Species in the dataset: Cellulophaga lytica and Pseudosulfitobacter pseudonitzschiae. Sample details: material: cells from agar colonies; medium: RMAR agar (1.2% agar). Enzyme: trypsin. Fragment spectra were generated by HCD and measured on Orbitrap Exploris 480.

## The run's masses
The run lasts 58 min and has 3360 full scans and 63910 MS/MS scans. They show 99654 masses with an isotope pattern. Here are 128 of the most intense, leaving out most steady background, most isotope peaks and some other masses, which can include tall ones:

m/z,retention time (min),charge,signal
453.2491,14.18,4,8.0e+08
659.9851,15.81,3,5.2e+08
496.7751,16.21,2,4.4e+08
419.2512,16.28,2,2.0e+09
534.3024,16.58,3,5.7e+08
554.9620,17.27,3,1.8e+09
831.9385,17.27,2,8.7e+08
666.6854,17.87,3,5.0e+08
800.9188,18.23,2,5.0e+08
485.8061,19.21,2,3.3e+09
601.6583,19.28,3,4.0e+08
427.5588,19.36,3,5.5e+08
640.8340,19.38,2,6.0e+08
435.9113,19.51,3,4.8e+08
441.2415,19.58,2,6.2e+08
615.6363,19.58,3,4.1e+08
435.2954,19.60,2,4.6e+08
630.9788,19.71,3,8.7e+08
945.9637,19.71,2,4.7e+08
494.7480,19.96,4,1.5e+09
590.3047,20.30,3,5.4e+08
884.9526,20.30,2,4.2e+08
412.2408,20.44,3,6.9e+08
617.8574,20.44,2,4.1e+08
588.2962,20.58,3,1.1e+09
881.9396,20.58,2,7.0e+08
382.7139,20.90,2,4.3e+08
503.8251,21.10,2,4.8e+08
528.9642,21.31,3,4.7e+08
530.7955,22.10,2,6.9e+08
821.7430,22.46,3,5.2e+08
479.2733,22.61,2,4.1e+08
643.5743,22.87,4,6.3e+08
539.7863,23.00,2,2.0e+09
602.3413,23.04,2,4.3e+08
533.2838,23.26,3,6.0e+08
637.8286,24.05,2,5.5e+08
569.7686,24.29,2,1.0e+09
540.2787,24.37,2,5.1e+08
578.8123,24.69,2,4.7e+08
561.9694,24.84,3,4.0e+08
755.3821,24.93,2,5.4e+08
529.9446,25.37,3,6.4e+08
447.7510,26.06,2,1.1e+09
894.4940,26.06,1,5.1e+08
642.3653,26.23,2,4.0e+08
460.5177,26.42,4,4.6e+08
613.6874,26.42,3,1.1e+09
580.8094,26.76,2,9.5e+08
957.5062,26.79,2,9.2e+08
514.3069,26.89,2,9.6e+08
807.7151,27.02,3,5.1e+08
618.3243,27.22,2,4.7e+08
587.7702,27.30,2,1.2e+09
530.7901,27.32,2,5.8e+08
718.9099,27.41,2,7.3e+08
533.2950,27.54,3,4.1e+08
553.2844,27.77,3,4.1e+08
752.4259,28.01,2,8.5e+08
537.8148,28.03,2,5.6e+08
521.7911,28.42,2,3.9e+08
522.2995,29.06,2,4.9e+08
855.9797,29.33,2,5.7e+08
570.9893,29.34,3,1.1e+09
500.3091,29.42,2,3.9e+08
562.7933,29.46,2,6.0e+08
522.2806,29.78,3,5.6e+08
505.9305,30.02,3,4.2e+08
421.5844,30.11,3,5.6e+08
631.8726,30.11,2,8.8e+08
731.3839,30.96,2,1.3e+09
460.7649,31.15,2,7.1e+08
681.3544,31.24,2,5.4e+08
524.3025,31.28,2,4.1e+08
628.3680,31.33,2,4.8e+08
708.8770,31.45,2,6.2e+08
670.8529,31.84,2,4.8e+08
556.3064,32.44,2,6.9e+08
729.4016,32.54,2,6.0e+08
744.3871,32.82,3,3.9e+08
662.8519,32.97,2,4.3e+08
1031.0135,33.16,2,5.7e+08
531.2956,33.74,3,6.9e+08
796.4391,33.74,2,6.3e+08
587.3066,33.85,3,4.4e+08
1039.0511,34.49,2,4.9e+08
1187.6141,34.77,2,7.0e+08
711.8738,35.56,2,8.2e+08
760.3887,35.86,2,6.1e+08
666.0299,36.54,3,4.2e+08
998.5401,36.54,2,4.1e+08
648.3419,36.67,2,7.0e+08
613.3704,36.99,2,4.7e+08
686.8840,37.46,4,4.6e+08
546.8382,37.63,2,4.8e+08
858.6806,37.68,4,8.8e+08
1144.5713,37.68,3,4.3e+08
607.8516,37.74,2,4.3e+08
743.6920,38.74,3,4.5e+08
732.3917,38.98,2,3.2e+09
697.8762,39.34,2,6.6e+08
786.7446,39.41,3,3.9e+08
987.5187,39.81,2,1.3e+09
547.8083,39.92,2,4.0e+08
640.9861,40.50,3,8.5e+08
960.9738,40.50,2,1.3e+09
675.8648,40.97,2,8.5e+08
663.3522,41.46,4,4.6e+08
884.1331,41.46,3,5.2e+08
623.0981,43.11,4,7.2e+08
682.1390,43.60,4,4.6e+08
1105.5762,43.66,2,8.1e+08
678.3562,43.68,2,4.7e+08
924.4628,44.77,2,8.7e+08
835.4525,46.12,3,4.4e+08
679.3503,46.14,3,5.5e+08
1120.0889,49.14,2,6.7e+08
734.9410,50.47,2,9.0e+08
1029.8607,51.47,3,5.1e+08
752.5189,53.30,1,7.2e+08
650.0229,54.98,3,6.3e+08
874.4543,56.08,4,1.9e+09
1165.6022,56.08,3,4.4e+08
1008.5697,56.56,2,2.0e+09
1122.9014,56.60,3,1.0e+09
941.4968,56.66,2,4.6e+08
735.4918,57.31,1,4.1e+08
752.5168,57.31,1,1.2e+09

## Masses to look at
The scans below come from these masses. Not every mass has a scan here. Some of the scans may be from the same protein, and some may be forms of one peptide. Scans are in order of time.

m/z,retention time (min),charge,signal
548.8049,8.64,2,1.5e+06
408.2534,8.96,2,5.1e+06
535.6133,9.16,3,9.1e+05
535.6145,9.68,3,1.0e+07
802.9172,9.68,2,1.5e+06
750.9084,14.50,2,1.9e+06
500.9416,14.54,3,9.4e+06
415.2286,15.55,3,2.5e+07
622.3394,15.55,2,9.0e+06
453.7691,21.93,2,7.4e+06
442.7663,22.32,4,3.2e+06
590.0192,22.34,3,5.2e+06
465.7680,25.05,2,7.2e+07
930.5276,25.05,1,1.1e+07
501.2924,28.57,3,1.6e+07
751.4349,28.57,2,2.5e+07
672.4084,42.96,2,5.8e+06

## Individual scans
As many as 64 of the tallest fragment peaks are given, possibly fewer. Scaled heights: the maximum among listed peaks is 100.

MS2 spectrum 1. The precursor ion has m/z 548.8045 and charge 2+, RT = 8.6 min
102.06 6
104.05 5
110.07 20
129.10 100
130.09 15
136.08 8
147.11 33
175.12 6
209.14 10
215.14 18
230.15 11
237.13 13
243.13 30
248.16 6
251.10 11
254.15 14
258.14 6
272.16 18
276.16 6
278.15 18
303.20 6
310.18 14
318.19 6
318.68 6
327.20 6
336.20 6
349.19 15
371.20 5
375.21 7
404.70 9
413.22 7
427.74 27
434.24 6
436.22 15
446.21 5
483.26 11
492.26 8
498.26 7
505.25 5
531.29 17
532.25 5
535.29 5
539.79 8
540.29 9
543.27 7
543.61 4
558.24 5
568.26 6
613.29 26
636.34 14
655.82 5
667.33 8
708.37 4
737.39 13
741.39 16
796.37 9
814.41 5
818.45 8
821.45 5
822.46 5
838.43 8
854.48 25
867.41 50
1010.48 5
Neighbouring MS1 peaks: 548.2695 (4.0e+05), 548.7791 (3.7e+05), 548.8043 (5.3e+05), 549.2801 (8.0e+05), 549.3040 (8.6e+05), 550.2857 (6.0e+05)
Top candidate: LELKAEHEK [very strong, 99%]
From: Ribonuclease Y (rny, F0RFB2)
Explained peaks: 102.06 (immonium E) | 110.07 (immonium H) | 129.10 (y1-H2O) | 130.09 (y1-NH3) | 147.11 (y1) | 215.14 (a2) | 243.13 (b2) | 258.14 (y2-H2O) | 276.16 (y2) | 371.20 (y6 2+) | 413.22 (y3) | 427.74 (y7 2+) | 483.26 (y8-H2O 2+) | 492.26 (y8 2+) | 539.79 (precursor-H2O 2+) | 540.29 (precursor-NH3 2+) | 613.29 (y5) | 741.39 (y6) | 821.45 (b7) | 854.48 (y7)

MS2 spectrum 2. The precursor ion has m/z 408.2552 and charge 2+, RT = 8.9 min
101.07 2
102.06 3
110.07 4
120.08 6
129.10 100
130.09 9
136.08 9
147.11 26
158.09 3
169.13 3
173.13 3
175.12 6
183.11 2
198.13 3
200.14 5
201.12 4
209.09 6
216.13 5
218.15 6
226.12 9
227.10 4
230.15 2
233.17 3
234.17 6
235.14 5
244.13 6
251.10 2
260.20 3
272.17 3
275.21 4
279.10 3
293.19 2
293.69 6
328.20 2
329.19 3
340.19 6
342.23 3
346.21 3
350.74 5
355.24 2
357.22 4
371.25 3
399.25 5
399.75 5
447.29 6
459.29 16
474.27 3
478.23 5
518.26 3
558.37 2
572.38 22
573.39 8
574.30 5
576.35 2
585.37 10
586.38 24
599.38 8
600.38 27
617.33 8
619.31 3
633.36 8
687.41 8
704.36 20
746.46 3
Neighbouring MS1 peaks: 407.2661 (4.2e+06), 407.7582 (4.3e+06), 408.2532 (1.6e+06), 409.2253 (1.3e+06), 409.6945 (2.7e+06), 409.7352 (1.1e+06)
Top candidate: DKILQAK [very strong, 99%]
From: Ribonuclease Y (rny, F0RFB2)
Explained peaks: 101.07 (immonium Q) | 129.10 (y1-H2O) | 130.09 (y1-NH3) | 147.11 (y1) | 200.14 (y2-H2O) | 201.12 (y2-NH3) | 216.13 (a2) | 218.15 (y2) | 226.12 (b2-H2O) | 227.10 (b2-NH3) | 230.15 (y4 2+) | 244.13 (b2) | 328.20 (y3-H2O) | 329.19 (y3-NH3) | 340.19 (b3-NH3) | 342.23 (y6-NH3 2+) | 346.21 (y3) | 350.74 (y6 2+) | 355.24 (internal ILQ) | 357.22 (b3) | 399.25 (precursor-H2O 2+) | 459.29 (y4) | 572.38 (y5)

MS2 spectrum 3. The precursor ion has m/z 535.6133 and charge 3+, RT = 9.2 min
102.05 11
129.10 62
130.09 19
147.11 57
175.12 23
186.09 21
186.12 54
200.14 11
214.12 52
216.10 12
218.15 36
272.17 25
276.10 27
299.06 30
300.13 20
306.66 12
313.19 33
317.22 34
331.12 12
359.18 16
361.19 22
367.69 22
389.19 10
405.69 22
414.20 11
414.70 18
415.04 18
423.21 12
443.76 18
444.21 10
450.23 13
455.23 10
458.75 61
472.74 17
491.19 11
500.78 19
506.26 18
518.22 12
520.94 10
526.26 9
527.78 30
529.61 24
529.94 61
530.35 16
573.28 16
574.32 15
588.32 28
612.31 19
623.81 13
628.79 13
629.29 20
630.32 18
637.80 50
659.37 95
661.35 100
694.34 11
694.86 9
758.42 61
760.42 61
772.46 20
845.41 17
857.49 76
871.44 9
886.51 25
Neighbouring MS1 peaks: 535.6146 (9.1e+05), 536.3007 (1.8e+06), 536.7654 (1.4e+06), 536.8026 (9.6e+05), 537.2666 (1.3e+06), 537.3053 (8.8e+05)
Top candidate: TRDKESQVSNELAK [very strong, 99%]
From: Ribonuclease Y (rny, F0RFB2)
Explained peaks: 102.05 (immonium E) | 129.10 (y1-H2O) | 130.09 (y1-NH3) | 147.11 (y1) | 200.14 (y2-H2O) | 218.15 (y2) | 306.66 (b5-H2O 2+) | 331.12 (internal SNE) | 359.18 (b6 2+) | 414.20 (b7-H2O 2+) | 414.70 (b7-NH3 2+) | 423.21 (b7 2+) | 444.21 (internal ESQV) | 472.74 (b8 2+) | 529.61 (precursor-H2O 3+) | 529.94 (precursor-NH3 3+) | 573.28 (b10 2+) | 574.32 (y5) | 612.31 (b5-H2O) | 628.79 (b11-H2O 2+) | 629.29 (b11-NH3 2+) | 630.32 (b5) | 637.80 (b11 2+) | 661.35 (y6) | 694.34 (b12 2+) | 760.42 (y7) | 845.41 (b7) | 871.44 (y8-NH3)

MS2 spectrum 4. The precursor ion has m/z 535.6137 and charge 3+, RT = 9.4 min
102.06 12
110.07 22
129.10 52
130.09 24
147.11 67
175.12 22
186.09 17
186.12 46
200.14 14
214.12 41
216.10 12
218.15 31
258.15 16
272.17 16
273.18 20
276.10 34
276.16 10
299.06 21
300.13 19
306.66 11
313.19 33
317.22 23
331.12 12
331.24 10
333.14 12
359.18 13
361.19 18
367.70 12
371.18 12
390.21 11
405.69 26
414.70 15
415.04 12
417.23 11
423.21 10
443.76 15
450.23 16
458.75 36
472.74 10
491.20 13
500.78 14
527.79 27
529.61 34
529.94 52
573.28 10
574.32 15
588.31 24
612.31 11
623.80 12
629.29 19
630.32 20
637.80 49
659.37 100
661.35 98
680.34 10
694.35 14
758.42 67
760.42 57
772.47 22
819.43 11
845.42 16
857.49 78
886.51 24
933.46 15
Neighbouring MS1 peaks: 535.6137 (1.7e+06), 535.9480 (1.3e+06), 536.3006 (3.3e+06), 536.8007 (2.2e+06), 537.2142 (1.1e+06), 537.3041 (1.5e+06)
Same precursor as scan 3 and at about the same time. Shared peaks include that scan's b10 2+, b11 2+, b12 2+, y1, y2, y5, y6 and y7.
Top candidate: TRDKESQVSNELAK [very strong, 99%]
From: Ribonuclease Y (rny, F0RFB2)
Explained peaks: 102.06 (immonium E) | 129.10 (y1-H2O) | 130.09 (y1-NH3) | 147.11 (y1) | 200.14 (y2-H2O) | 218.15 (y2) | 306.66 (b5-H2O 2+) | 331.12 (internal SNE) | 331.24 (y3) | 359.18 (b6 2+) | 414.70 (b7-NH3 2+) | 423.21 (b7 2+) | 472.74 (b8 2+) | 529.61 (precursor-H2O 3+) | 529.94 (precursor-NH3 3+) | 573.28 (b10 2+) | 574.32 (y5) | 612.31 (b5-H2O) | 629.29 (b11-NH3 2+) | 630.32 (b5) | 637.80 (b11 2+) | 661.35 (y6) | 694.35 (b12 2+) | 760.42 (y7) | 845.42 (b7)
Another precursor seems to contribute: NVVVAGQGGAAK, 2+, precursor 535.80. Ions: 214.12 (b2) | 313.19 (b3) | 588.31 (y7) | 758.42 (y9) | 857.49 (y10)

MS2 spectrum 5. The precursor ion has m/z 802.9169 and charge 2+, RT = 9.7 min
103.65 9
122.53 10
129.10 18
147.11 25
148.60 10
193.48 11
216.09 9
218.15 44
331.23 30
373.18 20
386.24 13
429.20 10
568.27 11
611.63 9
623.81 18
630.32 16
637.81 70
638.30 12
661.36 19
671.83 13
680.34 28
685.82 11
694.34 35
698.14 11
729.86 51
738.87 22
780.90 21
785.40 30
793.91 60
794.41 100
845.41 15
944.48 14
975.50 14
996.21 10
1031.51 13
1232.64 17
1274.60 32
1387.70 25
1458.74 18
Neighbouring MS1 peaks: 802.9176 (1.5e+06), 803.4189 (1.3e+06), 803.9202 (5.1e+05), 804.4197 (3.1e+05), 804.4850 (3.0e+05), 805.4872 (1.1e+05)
Same neutral mass as scan 4, in a different charge state and at about the same time. Shared peaks include scan 4's b5, b7, b11 2+, b12 2+, y1, y2, y3 and y6.
Top candidate: TRDKESQVSNELAK [very strong, 99%]
From: Ribonuclease Y (rny, F0RFB2)
Explained peaks: 129.10 (y1-H2O) | 147.11 (y1) | 218.15 (y2) | 331.23 (y3) | 373.18 (b3) | 630.32 (b5) | 637.81 (b11 2+) | 661.36 (y6) | 685.82 (b12-NH3 2+) | 694.34 (b12 2+) | 729.86 (b13 2+) | 793.91 (precursor-H2O 2+) | 794.41 (precursor-NH3 2+) | 845.41 (b7) | 944.48 (b8) | 975.50 (y9) | 1031.51 (b9) | 1232.64 (y11) | 1274.60 (b11) | 1387.70 (b12) | 1458.74 (b13)

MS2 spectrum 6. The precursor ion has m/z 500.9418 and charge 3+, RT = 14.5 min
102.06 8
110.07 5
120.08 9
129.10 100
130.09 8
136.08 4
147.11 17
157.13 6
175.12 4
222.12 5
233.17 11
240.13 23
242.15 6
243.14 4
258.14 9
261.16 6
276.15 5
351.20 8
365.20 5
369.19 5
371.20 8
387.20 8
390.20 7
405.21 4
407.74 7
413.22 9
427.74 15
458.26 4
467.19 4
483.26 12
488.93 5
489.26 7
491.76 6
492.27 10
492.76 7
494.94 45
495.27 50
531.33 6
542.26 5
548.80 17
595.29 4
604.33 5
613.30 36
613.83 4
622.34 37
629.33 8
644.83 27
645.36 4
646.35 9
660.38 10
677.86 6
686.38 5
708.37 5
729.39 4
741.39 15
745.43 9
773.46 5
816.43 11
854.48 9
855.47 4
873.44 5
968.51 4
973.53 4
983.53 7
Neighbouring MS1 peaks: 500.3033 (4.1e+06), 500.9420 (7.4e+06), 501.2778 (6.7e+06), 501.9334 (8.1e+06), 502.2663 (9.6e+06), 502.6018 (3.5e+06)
Against scan 1, this peptide measures about 404.21 Da heavier. Shared peaks include that scan's y2, y3, y5, y6, y6 2+, y7, y7 2+ and y8 2+.
Top candidate: EKFLELKAEHEK [very strong, 99%]
From: Ribonuclease Y (rny, F0RFB2)
Explained peaks: 102.06 (a1) | 110.07 (immonium H) | 120.08 (immonium F) | 129.10 (y1-H2O) | 130.09 (y1-NH3) | 147.11 (y1) | 233.17 (internal FL-CO) | 240.13 (b2-H2O) | 243.14 (internal LE) | 258.14 (b2) | 261.16 (internal FL) | 276.15 (y2) | 371.20 (y6 2+) | 387.20 (b3-H2O) | 390.20 (internal FLE) | 405.21 (b3) | 413.22 (y3) | 427.74 (y7 2+) | 467.19 (internal AEHE) | 483.26 (y8-H2O 2+) | 492.27 (y8 2+) | 494.94 (precursor-H2O 3+) | 495.27 (precursor-H2O 3+ isotope) | 542.26 (y4) | 548.80 (y9 2+) | 595.29 (y5-H2O) | 604.33 (b10-H2O 2+) | 613.30 (y5) | 622.34 (y10 2+) | 629.33 (b5-H2O) | 677.86 (b11 2+) | 686.38 (y11 2+) | 741.39 (y6) | 854.48 (y7)

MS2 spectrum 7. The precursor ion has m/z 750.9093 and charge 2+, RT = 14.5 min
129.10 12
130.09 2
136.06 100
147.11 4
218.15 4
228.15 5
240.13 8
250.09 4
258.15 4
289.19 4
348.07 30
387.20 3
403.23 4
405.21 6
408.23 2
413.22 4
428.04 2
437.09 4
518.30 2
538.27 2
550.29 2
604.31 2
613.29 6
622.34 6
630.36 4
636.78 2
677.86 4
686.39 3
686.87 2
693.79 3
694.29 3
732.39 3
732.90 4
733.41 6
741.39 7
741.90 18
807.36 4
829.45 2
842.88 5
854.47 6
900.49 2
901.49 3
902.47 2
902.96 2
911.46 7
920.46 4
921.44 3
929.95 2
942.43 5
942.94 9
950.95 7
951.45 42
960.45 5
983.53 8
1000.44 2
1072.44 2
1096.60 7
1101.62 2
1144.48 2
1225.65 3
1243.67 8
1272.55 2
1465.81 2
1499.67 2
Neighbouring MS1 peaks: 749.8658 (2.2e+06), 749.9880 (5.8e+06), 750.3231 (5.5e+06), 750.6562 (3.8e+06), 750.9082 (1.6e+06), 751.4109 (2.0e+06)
The same neutral mass as scan 6, in a different charge state and at about the same time. Recurring here: scan 6's b11 2+, y1, y3, y5, y6, y7, y10 2+ and y11 2+.
Top candidate: EKFLELKAEHEK [very strong, 99%]
From: Ribonuclease Y (rny, F0RFB2)
Explained peaks: 129.10 (y1-H2O) | 130.09 (y1-NH3) | 147.11 (y1) | 240.13 (b2-H2O) | 258.15 (b2) | 387.20 (b3-H2O) | 405.21 (b3) | 413.22 (y3) | 518.30 (b4) | 613.29 (y5) | 622.34 (y10 2+) | 677.86 (b11 2+) | 686.39 (y11 2+) | 741.39 (y6) | 741.90 (precursor-H2O 2+) | 854.47 (y7) | 1096.60 (y9) | 1225.65 (b10) | 1243.67 (y10)

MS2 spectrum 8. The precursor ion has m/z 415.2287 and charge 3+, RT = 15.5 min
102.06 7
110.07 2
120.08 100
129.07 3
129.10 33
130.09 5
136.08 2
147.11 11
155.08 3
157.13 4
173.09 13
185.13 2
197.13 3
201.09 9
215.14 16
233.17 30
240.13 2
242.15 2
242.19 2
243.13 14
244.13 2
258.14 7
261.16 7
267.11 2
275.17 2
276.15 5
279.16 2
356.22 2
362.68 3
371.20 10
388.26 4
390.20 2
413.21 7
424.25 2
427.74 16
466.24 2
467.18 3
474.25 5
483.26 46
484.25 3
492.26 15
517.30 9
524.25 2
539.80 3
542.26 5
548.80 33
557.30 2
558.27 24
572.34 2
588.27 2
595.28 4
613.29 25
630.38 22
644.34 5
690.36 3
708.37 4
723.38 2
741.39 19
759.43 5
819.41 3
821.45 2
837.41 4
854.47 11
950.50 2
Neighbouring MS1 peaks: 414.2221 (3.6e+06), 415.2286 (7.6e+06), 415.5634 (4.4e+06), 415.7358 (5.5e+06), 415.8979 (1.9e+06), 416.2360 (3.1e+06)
Against scan 1, this peptide measures about 147.07 Da heavier. Recurring here: scan 1's y2, y3, y5, y6, y6 2+, y7, y7 2+ and y8 2+. Shifted by that mass: that scan's b2 to 390.20 (b3 here).
Top candidate: FLELKAEHEK [very strong, 99%]
From: Ribonuclease Y (rny, F0RFB2)
Explained peaks: 102.06 (immonium E) | 110.07 (immonium H) | 120.08 (immonium F) | 129.10 (y1-H2O) | 130.09 (y1-NH3) | 147.11 (y1) | 215.14 (internal LE-CO) | 233.17 (a2) | 242.19 (internal LK) | 243.13 (internal LE) | 258.14 (y2-H2O) | 261.16 (b2) | 267.11 (internal EH) | 276.15 (y2) | 356.22 (internal LEL) | 362.68 (y6-NH3 2+) | 371.20 (y6 2+) | 390.20 (b3) | 413.21 (y3) | 427.74 (y7 2+) | 466.24 (internal KAEH) | 483.26 (y8-H2O 2+) | 492.26 (y8 2+) | 524.25 (y4-H2O) | 539.80 (y9-H2O 2+) | 542.26 (y4) | 548.80 (y9 2+) | 595.28 (y5-H2O) | 613.29 (y5) | 723.38 (y6-H2O) | 741.39 (y6) | 854.47 (y7) | 950.50 (b8-H2O)
Another precursor seems to contribute: AEIELQK, 2+, precursor 415.73. Ions: 201.09 (b2) | 275.17 (y2) | 388.26 (y3) | 517.30 (y4) | 630.38 (y5) | 759.43 (y6)

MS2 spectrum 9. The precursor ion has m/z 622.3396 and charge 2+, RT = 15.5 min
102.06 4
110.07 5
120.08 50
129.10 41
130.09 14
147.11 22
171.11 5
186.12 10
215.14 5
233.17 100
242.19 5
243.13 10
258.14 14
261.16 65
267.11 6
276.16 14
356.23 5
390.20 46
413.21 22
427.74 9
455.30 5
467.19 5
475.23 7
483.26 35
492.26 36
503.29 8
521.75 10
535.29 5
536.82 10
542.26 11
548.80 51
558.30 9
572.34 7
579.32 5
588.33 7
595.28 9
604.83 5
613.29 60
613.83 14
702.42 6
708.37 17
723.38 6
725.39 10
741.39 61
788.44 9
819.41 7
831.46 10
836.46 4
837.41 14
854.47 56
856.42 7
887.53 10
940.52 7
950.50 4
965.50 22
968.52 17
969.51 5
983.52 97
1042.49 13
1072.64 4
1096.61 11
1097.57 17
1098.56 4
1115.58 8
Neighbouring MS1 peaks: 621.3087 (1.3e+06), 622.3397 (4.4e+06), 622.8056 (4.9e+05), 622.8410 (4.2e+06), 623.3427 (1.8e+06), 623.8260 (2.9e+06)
The same neutral mass as scan 8, in a different charge state and at about the same time. The peaks in common include scan 8's y3, y4, y5, y6, y7, y7 2+, y8 2+ and y9 2+.
Top candidate: FLELKAEHEK [very strong, 99%]
From: Ribonuclease Y (rny, F0RFB2)
Explained peaks: 102.06 (immonium E) | 110.07 (immonium H) | 120.08 (immonium F) | 129.10 (y1-H2O) | 130.09 (y1-NH3) | 147.11 (y1) | 215.14 (internal LE-CO) | 233.17 (a2) | 242.19 (internal LK) | 243.13 (internal LE) | 258.14 (y2-H2O) | 261.16 (b2) | 267.11 (internal EH) | 276.16 (y2) | 390.20 (b3) | 413.21 (y3) | 427.74 (y7 2+) | 467.19 (internal AEHE) | 483.26 (y8-H2O 2+) | 492.26 (y8 2+) | 503.29 (b4) | 542.26 (y4) | 548.80 (y9 2+) | 595.28 (y5-H2O) | 613.29 (y5) | 702.42 (b6) | 723.38 (y6-H2O) | 741.39 (y6) | 831.46 (b7) | 836.46 (y7-H2O) | 854.47 (y7) | 940.52 (a8) | 965.50 (y8-H2O) | 968.52 (b8) | 983.52 (y8) | 1096.61 (y9) | 1097.57 (b9)

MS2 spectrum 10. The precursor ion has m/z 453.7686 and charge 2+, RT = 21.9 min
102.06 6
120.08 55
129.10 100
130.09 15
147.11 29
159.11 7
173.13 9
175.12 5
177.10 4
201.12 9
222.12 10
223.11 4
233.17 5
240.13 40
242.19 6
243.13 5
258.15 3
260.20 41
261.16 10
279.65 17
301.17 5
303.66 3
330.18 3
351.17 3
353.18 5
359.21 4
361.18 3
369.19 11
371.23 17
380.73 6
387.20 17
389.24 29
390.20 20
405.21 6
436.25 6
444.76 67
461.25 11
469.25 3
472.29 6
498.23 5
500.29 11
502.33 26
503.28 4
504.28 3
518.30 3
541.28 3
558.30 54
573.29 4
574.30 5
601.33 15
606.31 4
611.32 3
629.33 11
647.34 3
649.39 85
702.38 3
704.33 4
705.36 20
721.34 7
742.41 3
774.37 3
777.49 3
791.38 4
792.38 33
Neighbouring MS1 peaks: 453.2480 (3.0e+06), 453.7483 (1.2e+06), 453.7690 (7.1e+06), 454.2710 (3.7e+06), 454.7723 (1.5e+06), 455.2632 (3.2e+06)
Against scan 6, this peptide measures about 594.28 Da lighter. Recurring here: that scan's b2, b3 and y1. Moved by the same mass: scan 6's y7 to 260.20 (y2 here).
Top candidate: EKFLELK [very strong, 99%]
From: Ribonuclease Y (rny, F0RFB2)
Explained peaks: 102.06 (a1) | 120.08 (immonium F) | 129.10 (y1-H2O) | 130.09 (y1-NH3) | 147.11 (y1) | 233.17 (internal FL-CO) | 240.13 (b2-H2O) | 242.19 (y2-H2O) | 243.13 (internal LE) | 258.15 (b2) | 260.20 (y2) | 261.16 (internal FL) | 371.23 (y3-H2O) | 380.73 (y6-NH3 2+) | 387.20 (b3-H2O) | 389.24 (y3) | 390.20 (internal FLE) | 405.21 (b3) | 444.76 (precursor-H2O 2+) | 500.29 (b4-H2O) | 502.33 (y4) | 503.28 (internal FLEL) | 518.30 (b4) | 629.33 (b5-H2O) | 647.34 (b5) | 649.39 (y5) | 742.41 (b6-H2O) | 777.49 (y6)

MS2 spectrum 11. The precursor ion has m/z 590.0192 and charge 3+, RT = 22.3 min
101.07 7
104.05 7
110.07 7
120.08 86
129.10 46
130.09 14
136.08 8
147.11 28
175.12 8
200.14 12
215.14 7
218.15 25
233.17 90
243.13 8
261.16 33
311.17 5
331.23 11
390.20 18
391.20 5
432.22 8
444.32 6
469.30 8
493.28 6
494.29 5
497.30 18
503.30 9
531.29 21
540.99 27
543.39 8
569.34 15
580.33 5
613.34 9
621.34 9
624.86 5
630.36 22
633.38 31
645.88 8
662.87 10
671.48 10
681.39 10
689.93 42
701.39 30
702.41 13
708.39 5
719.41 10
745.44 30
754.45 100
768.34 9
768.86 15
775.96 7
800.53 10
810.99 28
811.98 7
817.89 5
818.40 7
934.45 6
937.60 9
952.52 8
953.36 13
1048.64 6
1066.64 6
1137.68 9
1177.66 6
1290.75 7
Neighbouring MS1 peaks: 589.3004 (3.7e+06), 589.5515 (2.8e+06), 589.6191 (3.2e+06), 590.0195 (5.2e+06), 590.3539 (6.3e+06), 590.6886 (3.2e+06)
Against scan 9, the neutral mass is about 524.37 Da heavier. The peaks in common include that scan's b2, b3 and y1. Shifted by that mass, divided by the ion's charge: scan 9's y2 to 800.53 (y7 here), y3 to 937.60 (y8 here), y5 to 1137.68 (y10 here), y7 2+ to 689.93 (y12 2+ here), y8 2+ to 754.45 (y13 2+ here).
Top candidate: FLELKAEHEKVIIAK [very strong, 99%]
From: Ribonuclease Y (rny, F0RFB2)
Explained peaks: 110.07 (immonium H) | 120.08 (immonium F) | 129.10 (y1-H2O) | 130.09 (y1-NH3) | 147.11 (y1) | 200.14 (y2-H2O) | 215.14 (internal LE-CO) | 218.15 (y2) | 233.17 (a2) | 243.13 (internal LE) | 261.16 (b2) | 331.23 (y3) | 390.20 (b3) | 444.32 (y4) | 469.30 (y8 2+) | 503.30 (y13 3+) | 540.99 (y14 3+) | 543.39 (y5) | 569.34 (y10 2+) | 613.34 (b10 2+) | 633.38 (y11 2+) | 662.87 (b11 2+) | 671.48 (y6) | 689.93 (y12 2+) | 719.41 (b12 2+) | 745.44 (y13-H2O 2+) | 754.45 (y13 2+) | 775.96 (b13 2+) | 800.53 (y7) | 810.99 (y14 2+) | 937.60 (y8) | 1137.68 (y10)
Another precursor seems to contribute: MNKEGYDDIAVVQER, 3+, precursor 589.62. Ions: 175.12 (y1) | 432.22 (y3) | 531.29 (y4) | 630.36 (y5) | 701.39 (y6)

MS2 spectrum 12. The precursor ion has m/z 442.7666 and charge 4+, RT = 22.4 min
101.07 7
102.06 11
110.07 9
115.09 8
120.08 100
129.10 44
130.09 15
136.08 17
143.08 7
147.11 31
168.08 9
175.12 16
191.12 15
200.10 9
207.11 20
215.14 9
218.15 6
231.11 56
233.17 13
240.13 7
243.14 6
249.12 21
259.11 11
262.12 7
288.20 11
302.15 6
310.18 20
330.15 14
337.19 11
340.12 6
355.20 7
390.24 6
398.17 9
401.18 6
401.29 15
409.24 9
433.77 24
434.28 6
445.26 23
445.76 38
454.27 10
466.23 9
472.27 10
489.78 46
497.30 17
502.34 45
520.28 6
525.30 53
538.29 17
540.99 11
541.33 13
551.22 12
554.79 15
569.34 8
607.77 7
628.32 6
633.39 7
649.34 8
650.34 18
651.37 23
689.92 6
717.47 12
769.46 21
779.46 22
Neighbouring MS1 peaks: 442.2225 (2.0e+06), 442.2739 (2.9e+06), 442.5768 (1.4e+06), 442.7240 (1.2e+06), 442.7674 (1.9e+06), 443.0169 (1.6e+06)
Same neutral mass as scan 11, at another charge and at about the same time. Shared peaks include scan 11's y1, y2, y10 2+, y12 2+ and y14 3+.
Top candidate: FLELKAEHEKVIIAK [strong, 90%]
From: Ribonuclease Y (rny, F0RFB2)
Explained peaks: 102.06 (immonium E) | 110.07 (immonium H) | 120.08 (immonium F) | 129.10 (y1-H2O) | 130.09 (y1-NH3) | 147.11 (y1) | 218.15 (y2) | 233.17 (a2) | 525.30 (y9-NH3 2+) | 540.99 (y14 3+) | 541.33 (y14 3+ isotope) | 569.34 (y10 2+) | 689.92 (y12 2+)
Another precursor seems to contribute: EFAAQKIEVYK, 3+, precursor 442.58. Ions: 310.18 (y2) | 409.24 (y3) | 538.29 (y4) | 651.37 (y5) | 779.46 (y6)

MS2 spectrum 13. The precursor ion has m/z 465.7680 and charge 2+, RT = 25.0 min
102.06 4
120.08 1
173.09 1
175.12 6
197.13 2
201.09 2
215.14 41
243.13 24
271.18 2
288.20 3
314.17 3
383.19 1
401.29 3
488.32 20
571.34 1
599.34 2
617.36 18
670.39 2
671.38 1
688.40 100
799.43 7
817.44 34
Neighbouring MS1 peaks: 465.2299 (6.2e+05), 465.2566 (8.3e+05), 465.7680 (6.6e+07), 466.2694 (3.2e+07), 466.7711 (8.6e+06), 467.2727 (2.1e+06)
Top candidate: LEAESILR [very strong, 99%]
From: Ribonuclease Y (rny, F0RFB2)
Explained peaks: 102.06 (immonium E) | 173.09 (internal EA-CO) | 175.12 (y1) | 201.09 (internal EA) | 215.14 (a2) | 243.13 (b2) | 271.18 (y2-NH3) | 288.20 (y2) | 314.17 (b3) | 401.29 (y3) | 488.32 (y4) | 617.36 (y5) | 670.39 (y6-H2O) | 688.40 (y6) | 799.43 (y7-H2O) | 817.44 (y7)

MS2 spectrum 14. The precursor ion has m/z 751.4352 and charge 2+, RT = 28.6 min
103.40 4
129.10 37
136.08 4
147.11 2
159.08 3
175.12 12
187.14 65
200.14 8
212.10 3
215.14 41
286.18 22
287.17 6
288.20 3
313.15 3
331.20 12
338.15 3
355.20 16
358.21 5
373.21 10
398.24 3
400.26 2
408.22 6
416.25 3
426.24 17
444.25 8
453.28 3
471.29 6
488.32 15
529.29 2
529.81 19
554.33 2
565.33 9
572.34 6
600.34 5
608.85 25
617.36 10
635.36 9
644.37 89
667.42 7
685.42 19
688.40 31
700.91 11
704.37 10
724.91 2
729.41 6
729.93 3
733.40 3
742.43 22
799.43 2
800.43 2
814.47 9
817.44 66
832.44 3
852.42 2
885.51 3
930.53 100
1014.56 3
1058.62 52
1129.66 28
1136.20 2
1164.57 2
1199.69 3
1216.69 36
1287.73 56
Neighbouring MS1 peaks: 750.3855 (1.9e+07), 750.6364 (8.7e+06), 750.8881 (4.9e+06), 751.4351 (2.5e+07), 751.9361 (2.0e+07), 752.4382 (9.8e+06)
Against scan 13, the neutral mass is about 571.33 Da heavier. The peaks in common include scan 13's y1, y2, y4, y5, y6 and y7. Shifted by that mass: scan 13's b2 to 814.47 (b8 here), b3 to 885.51 (b9 here).
Top candidate: TIASAKLEAESILR [very strong, 99%]
From: Ribonuclease Y (rny, F0RFB2)
Explained peaks: 159.08 (internal AS) | 175.12 (y1) | 187.14 (a2) | 200.14 (internal AK) | 215.14 (b2) | 286.18 (b3) | 287.17 (internal SAK) | 288.20 (y2) | 355.20 (b4-H2O) | 358.21 (internal ASAK) | 373.21 (b4) | 400.26 (internal SAKL) | 416.25 (a5) | 426.24 (b5-H2O) | 444.25 (b5) | 471.29 (y4-NH3) | 488.32 (y4) | 529.81 (y9 2+) | 554.33 (b6-H2O) | 565.33 (y10 2+) | 572.34 (b6) | 600.34 (y5-NH3) | 608.85 (y11 2+) | 617.36 (y5) | 635.36 (y12-H2O 2+) | 644.37 (y12 2+) | 667.42 (b7-H2O) | 685.42 (b7) | 688.40 (y6) | 700.91 (y13 2+) | 742.43 (precursor-H2O 2+) | 799.43 (y7-H2O) | 814.47 (b8) | 817.44 (y7) | 885.51 (b9) | 930.53 (y8) | 1058.62 (y9) | 1129.66 (y10) | 1216.69 (y11) | 1287.73 (y12)

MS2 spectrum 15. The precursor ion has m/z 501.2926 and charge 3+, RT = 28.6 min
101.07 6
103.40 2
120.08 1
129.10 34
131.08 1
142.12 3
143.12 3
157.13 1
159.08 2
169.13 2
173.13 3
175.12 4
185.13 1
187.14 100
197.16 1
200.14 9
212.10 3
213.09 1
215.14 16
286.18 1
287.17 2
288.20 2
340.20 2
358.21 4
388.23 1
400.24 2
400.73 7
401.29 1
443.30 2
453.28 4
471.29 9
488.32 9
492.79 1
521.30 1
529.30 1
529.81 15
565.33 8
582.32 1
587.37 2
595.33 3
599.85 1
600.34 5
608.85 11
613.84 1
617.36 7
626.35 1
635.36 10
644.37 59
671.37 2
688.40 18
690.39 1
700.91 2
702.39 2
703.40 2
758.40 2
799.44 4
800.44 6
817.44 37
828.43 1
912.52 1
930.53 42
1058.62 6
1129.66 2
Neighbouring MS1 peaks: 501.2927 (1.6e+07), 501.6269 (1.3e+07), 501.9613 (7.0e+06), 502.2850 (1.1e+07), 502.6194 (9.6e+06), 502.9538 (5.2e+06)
The same neutral mass as scan 14, at another charge and at about the same time. The peaks in common include that scan's y8, y9, y9 2+, y10, y10 2+, y11 2+, y12 2+ and y13 2+.
Top candidate: TIASAKLEAESILR [very strong, 99%]
From: Ribonuclease Y (rny, F0RFB2)
Explained peaks: 131.08 (internal AS-CO) | 157.13 (internal IA-CO) | 159.08 (internal AS) | 175.12 (y1) | 185.13 (internal IA) | 187.14 (a2) | 200.14 (internal AK) | 215.14 (b2) | 286.18 (b3) | 287.17 (internal SAK) | 288.20 (y2) | 358.21 (internal ASAK) | 401.29 (y3) | 471.29 (y4-NH3) | 488.32 (y4) | 521.30 (y9-NH3 2+) | 529.81 (y9 2+) | 565.33 (y10 2+) | 599.85 (y11-H2O 2+) | 600.34 (y5-NH3) | 608.85 (y11 2+) | 617.36 (y5) | 635.36 (y12-H2O 2+) | 644.37 (y12 2+) | 671.37 (y6-NH3) | 688.40 (y6) | 700.91 (y13 2+) | 799.44 (y7-H2O) | 817.44 (y7) | 912.52 (y8-H2O) | 930.53 (y8) | 1058.62 (y9) | 1129.66 (y10)

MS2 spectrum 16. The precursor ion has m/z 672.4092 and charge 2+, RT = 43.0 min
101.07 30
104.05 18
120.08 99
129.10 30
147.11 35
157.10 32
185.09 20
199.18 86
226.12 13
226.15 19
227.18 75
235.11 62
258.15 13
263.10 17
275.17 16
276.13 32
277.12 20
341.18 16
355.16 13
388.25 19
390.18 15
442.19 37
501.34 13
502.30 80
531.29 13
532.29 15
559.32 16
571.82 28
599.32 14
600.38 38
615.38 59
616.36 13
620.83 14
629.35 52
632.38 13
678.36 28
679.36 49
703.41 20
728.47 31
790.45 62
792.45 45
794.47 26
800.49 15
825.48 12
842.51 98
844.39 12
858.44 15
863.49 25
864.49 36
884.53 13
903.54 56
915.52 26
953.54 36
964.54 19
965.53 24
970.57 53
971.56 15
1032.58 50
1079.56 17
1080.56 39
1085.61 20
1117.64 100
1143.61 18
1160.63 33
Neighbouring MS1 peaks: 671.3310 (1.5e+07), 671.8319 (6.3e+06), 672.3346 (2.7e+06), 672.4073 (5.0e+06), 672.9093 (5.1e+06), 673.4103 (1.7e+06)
Top candidate: ILFQNLIGNAIK [very strong, 99%]
From: histidine kinase (Celly_0214, F0RGM4)
Explained peaks: 101.07 (immonium Q) | 120.08 (immonium F) | 129.10 (y1-H2O) | 147.11 (y1) | 199.18 (a2) | 227.18 (b2) | 390.18 (internal FQN) | 502.30 (b4) | 559.32 (y10 2+) | 599.32 (b5-NH3) | 615.38 (y6) | 728.47 (y7) | 825.48 (b7-NH3) | 842.51 (b7) | 953.54 (y9-NH3) | 970.57 (y9) | 1117.64 (y10)

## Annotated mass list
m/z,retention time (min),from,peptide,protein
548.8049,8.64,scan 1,LELKAEHEK,rny
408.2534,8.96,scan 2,DKILQAK,rny
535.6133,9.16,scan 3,TRDKESQVSNELAK,rny
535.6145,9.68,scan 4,TRDKESQVSNELAK,rny
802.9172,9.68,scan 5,TRDKESQVSNELAK,rny
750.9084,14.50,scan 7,EKFLELKAEHEK,rny
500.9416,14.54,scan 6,EKFLELKAEHEK,rny
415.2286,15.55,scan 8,FLELKAEHEK,rny
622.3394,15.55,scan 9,FLELKAEHEK,rny
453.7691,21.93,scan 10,EKFLELK,rny
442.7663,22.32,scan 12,FLELKAEHEKVIIAK,rny
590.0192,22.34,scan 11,FLELKAEHEKVIIAK,rny
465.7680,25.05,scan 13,LEAESILR,rny
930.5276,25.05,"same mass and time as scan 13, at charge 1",LEAESILR,rny
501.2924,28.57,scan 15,TIASAKLEAESILR,rny
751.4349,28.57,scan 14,TIASAKLEAESILR,rny
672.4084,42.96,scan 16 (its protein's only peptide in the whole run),ILFQNLIGNAIK,histidine kinase (F0RGM4) (rests on one peptide)

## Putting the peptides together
- Scans 1, 2, 3, 4, 5, 6, 7, 8, 9, 10, 11, 12, 13, 14 and 15: 9 peptides of Ribonuclease Y (rny, F0RFB2). These scans cover residues 33-46, 58-81 and 92-105 of its 523 residues.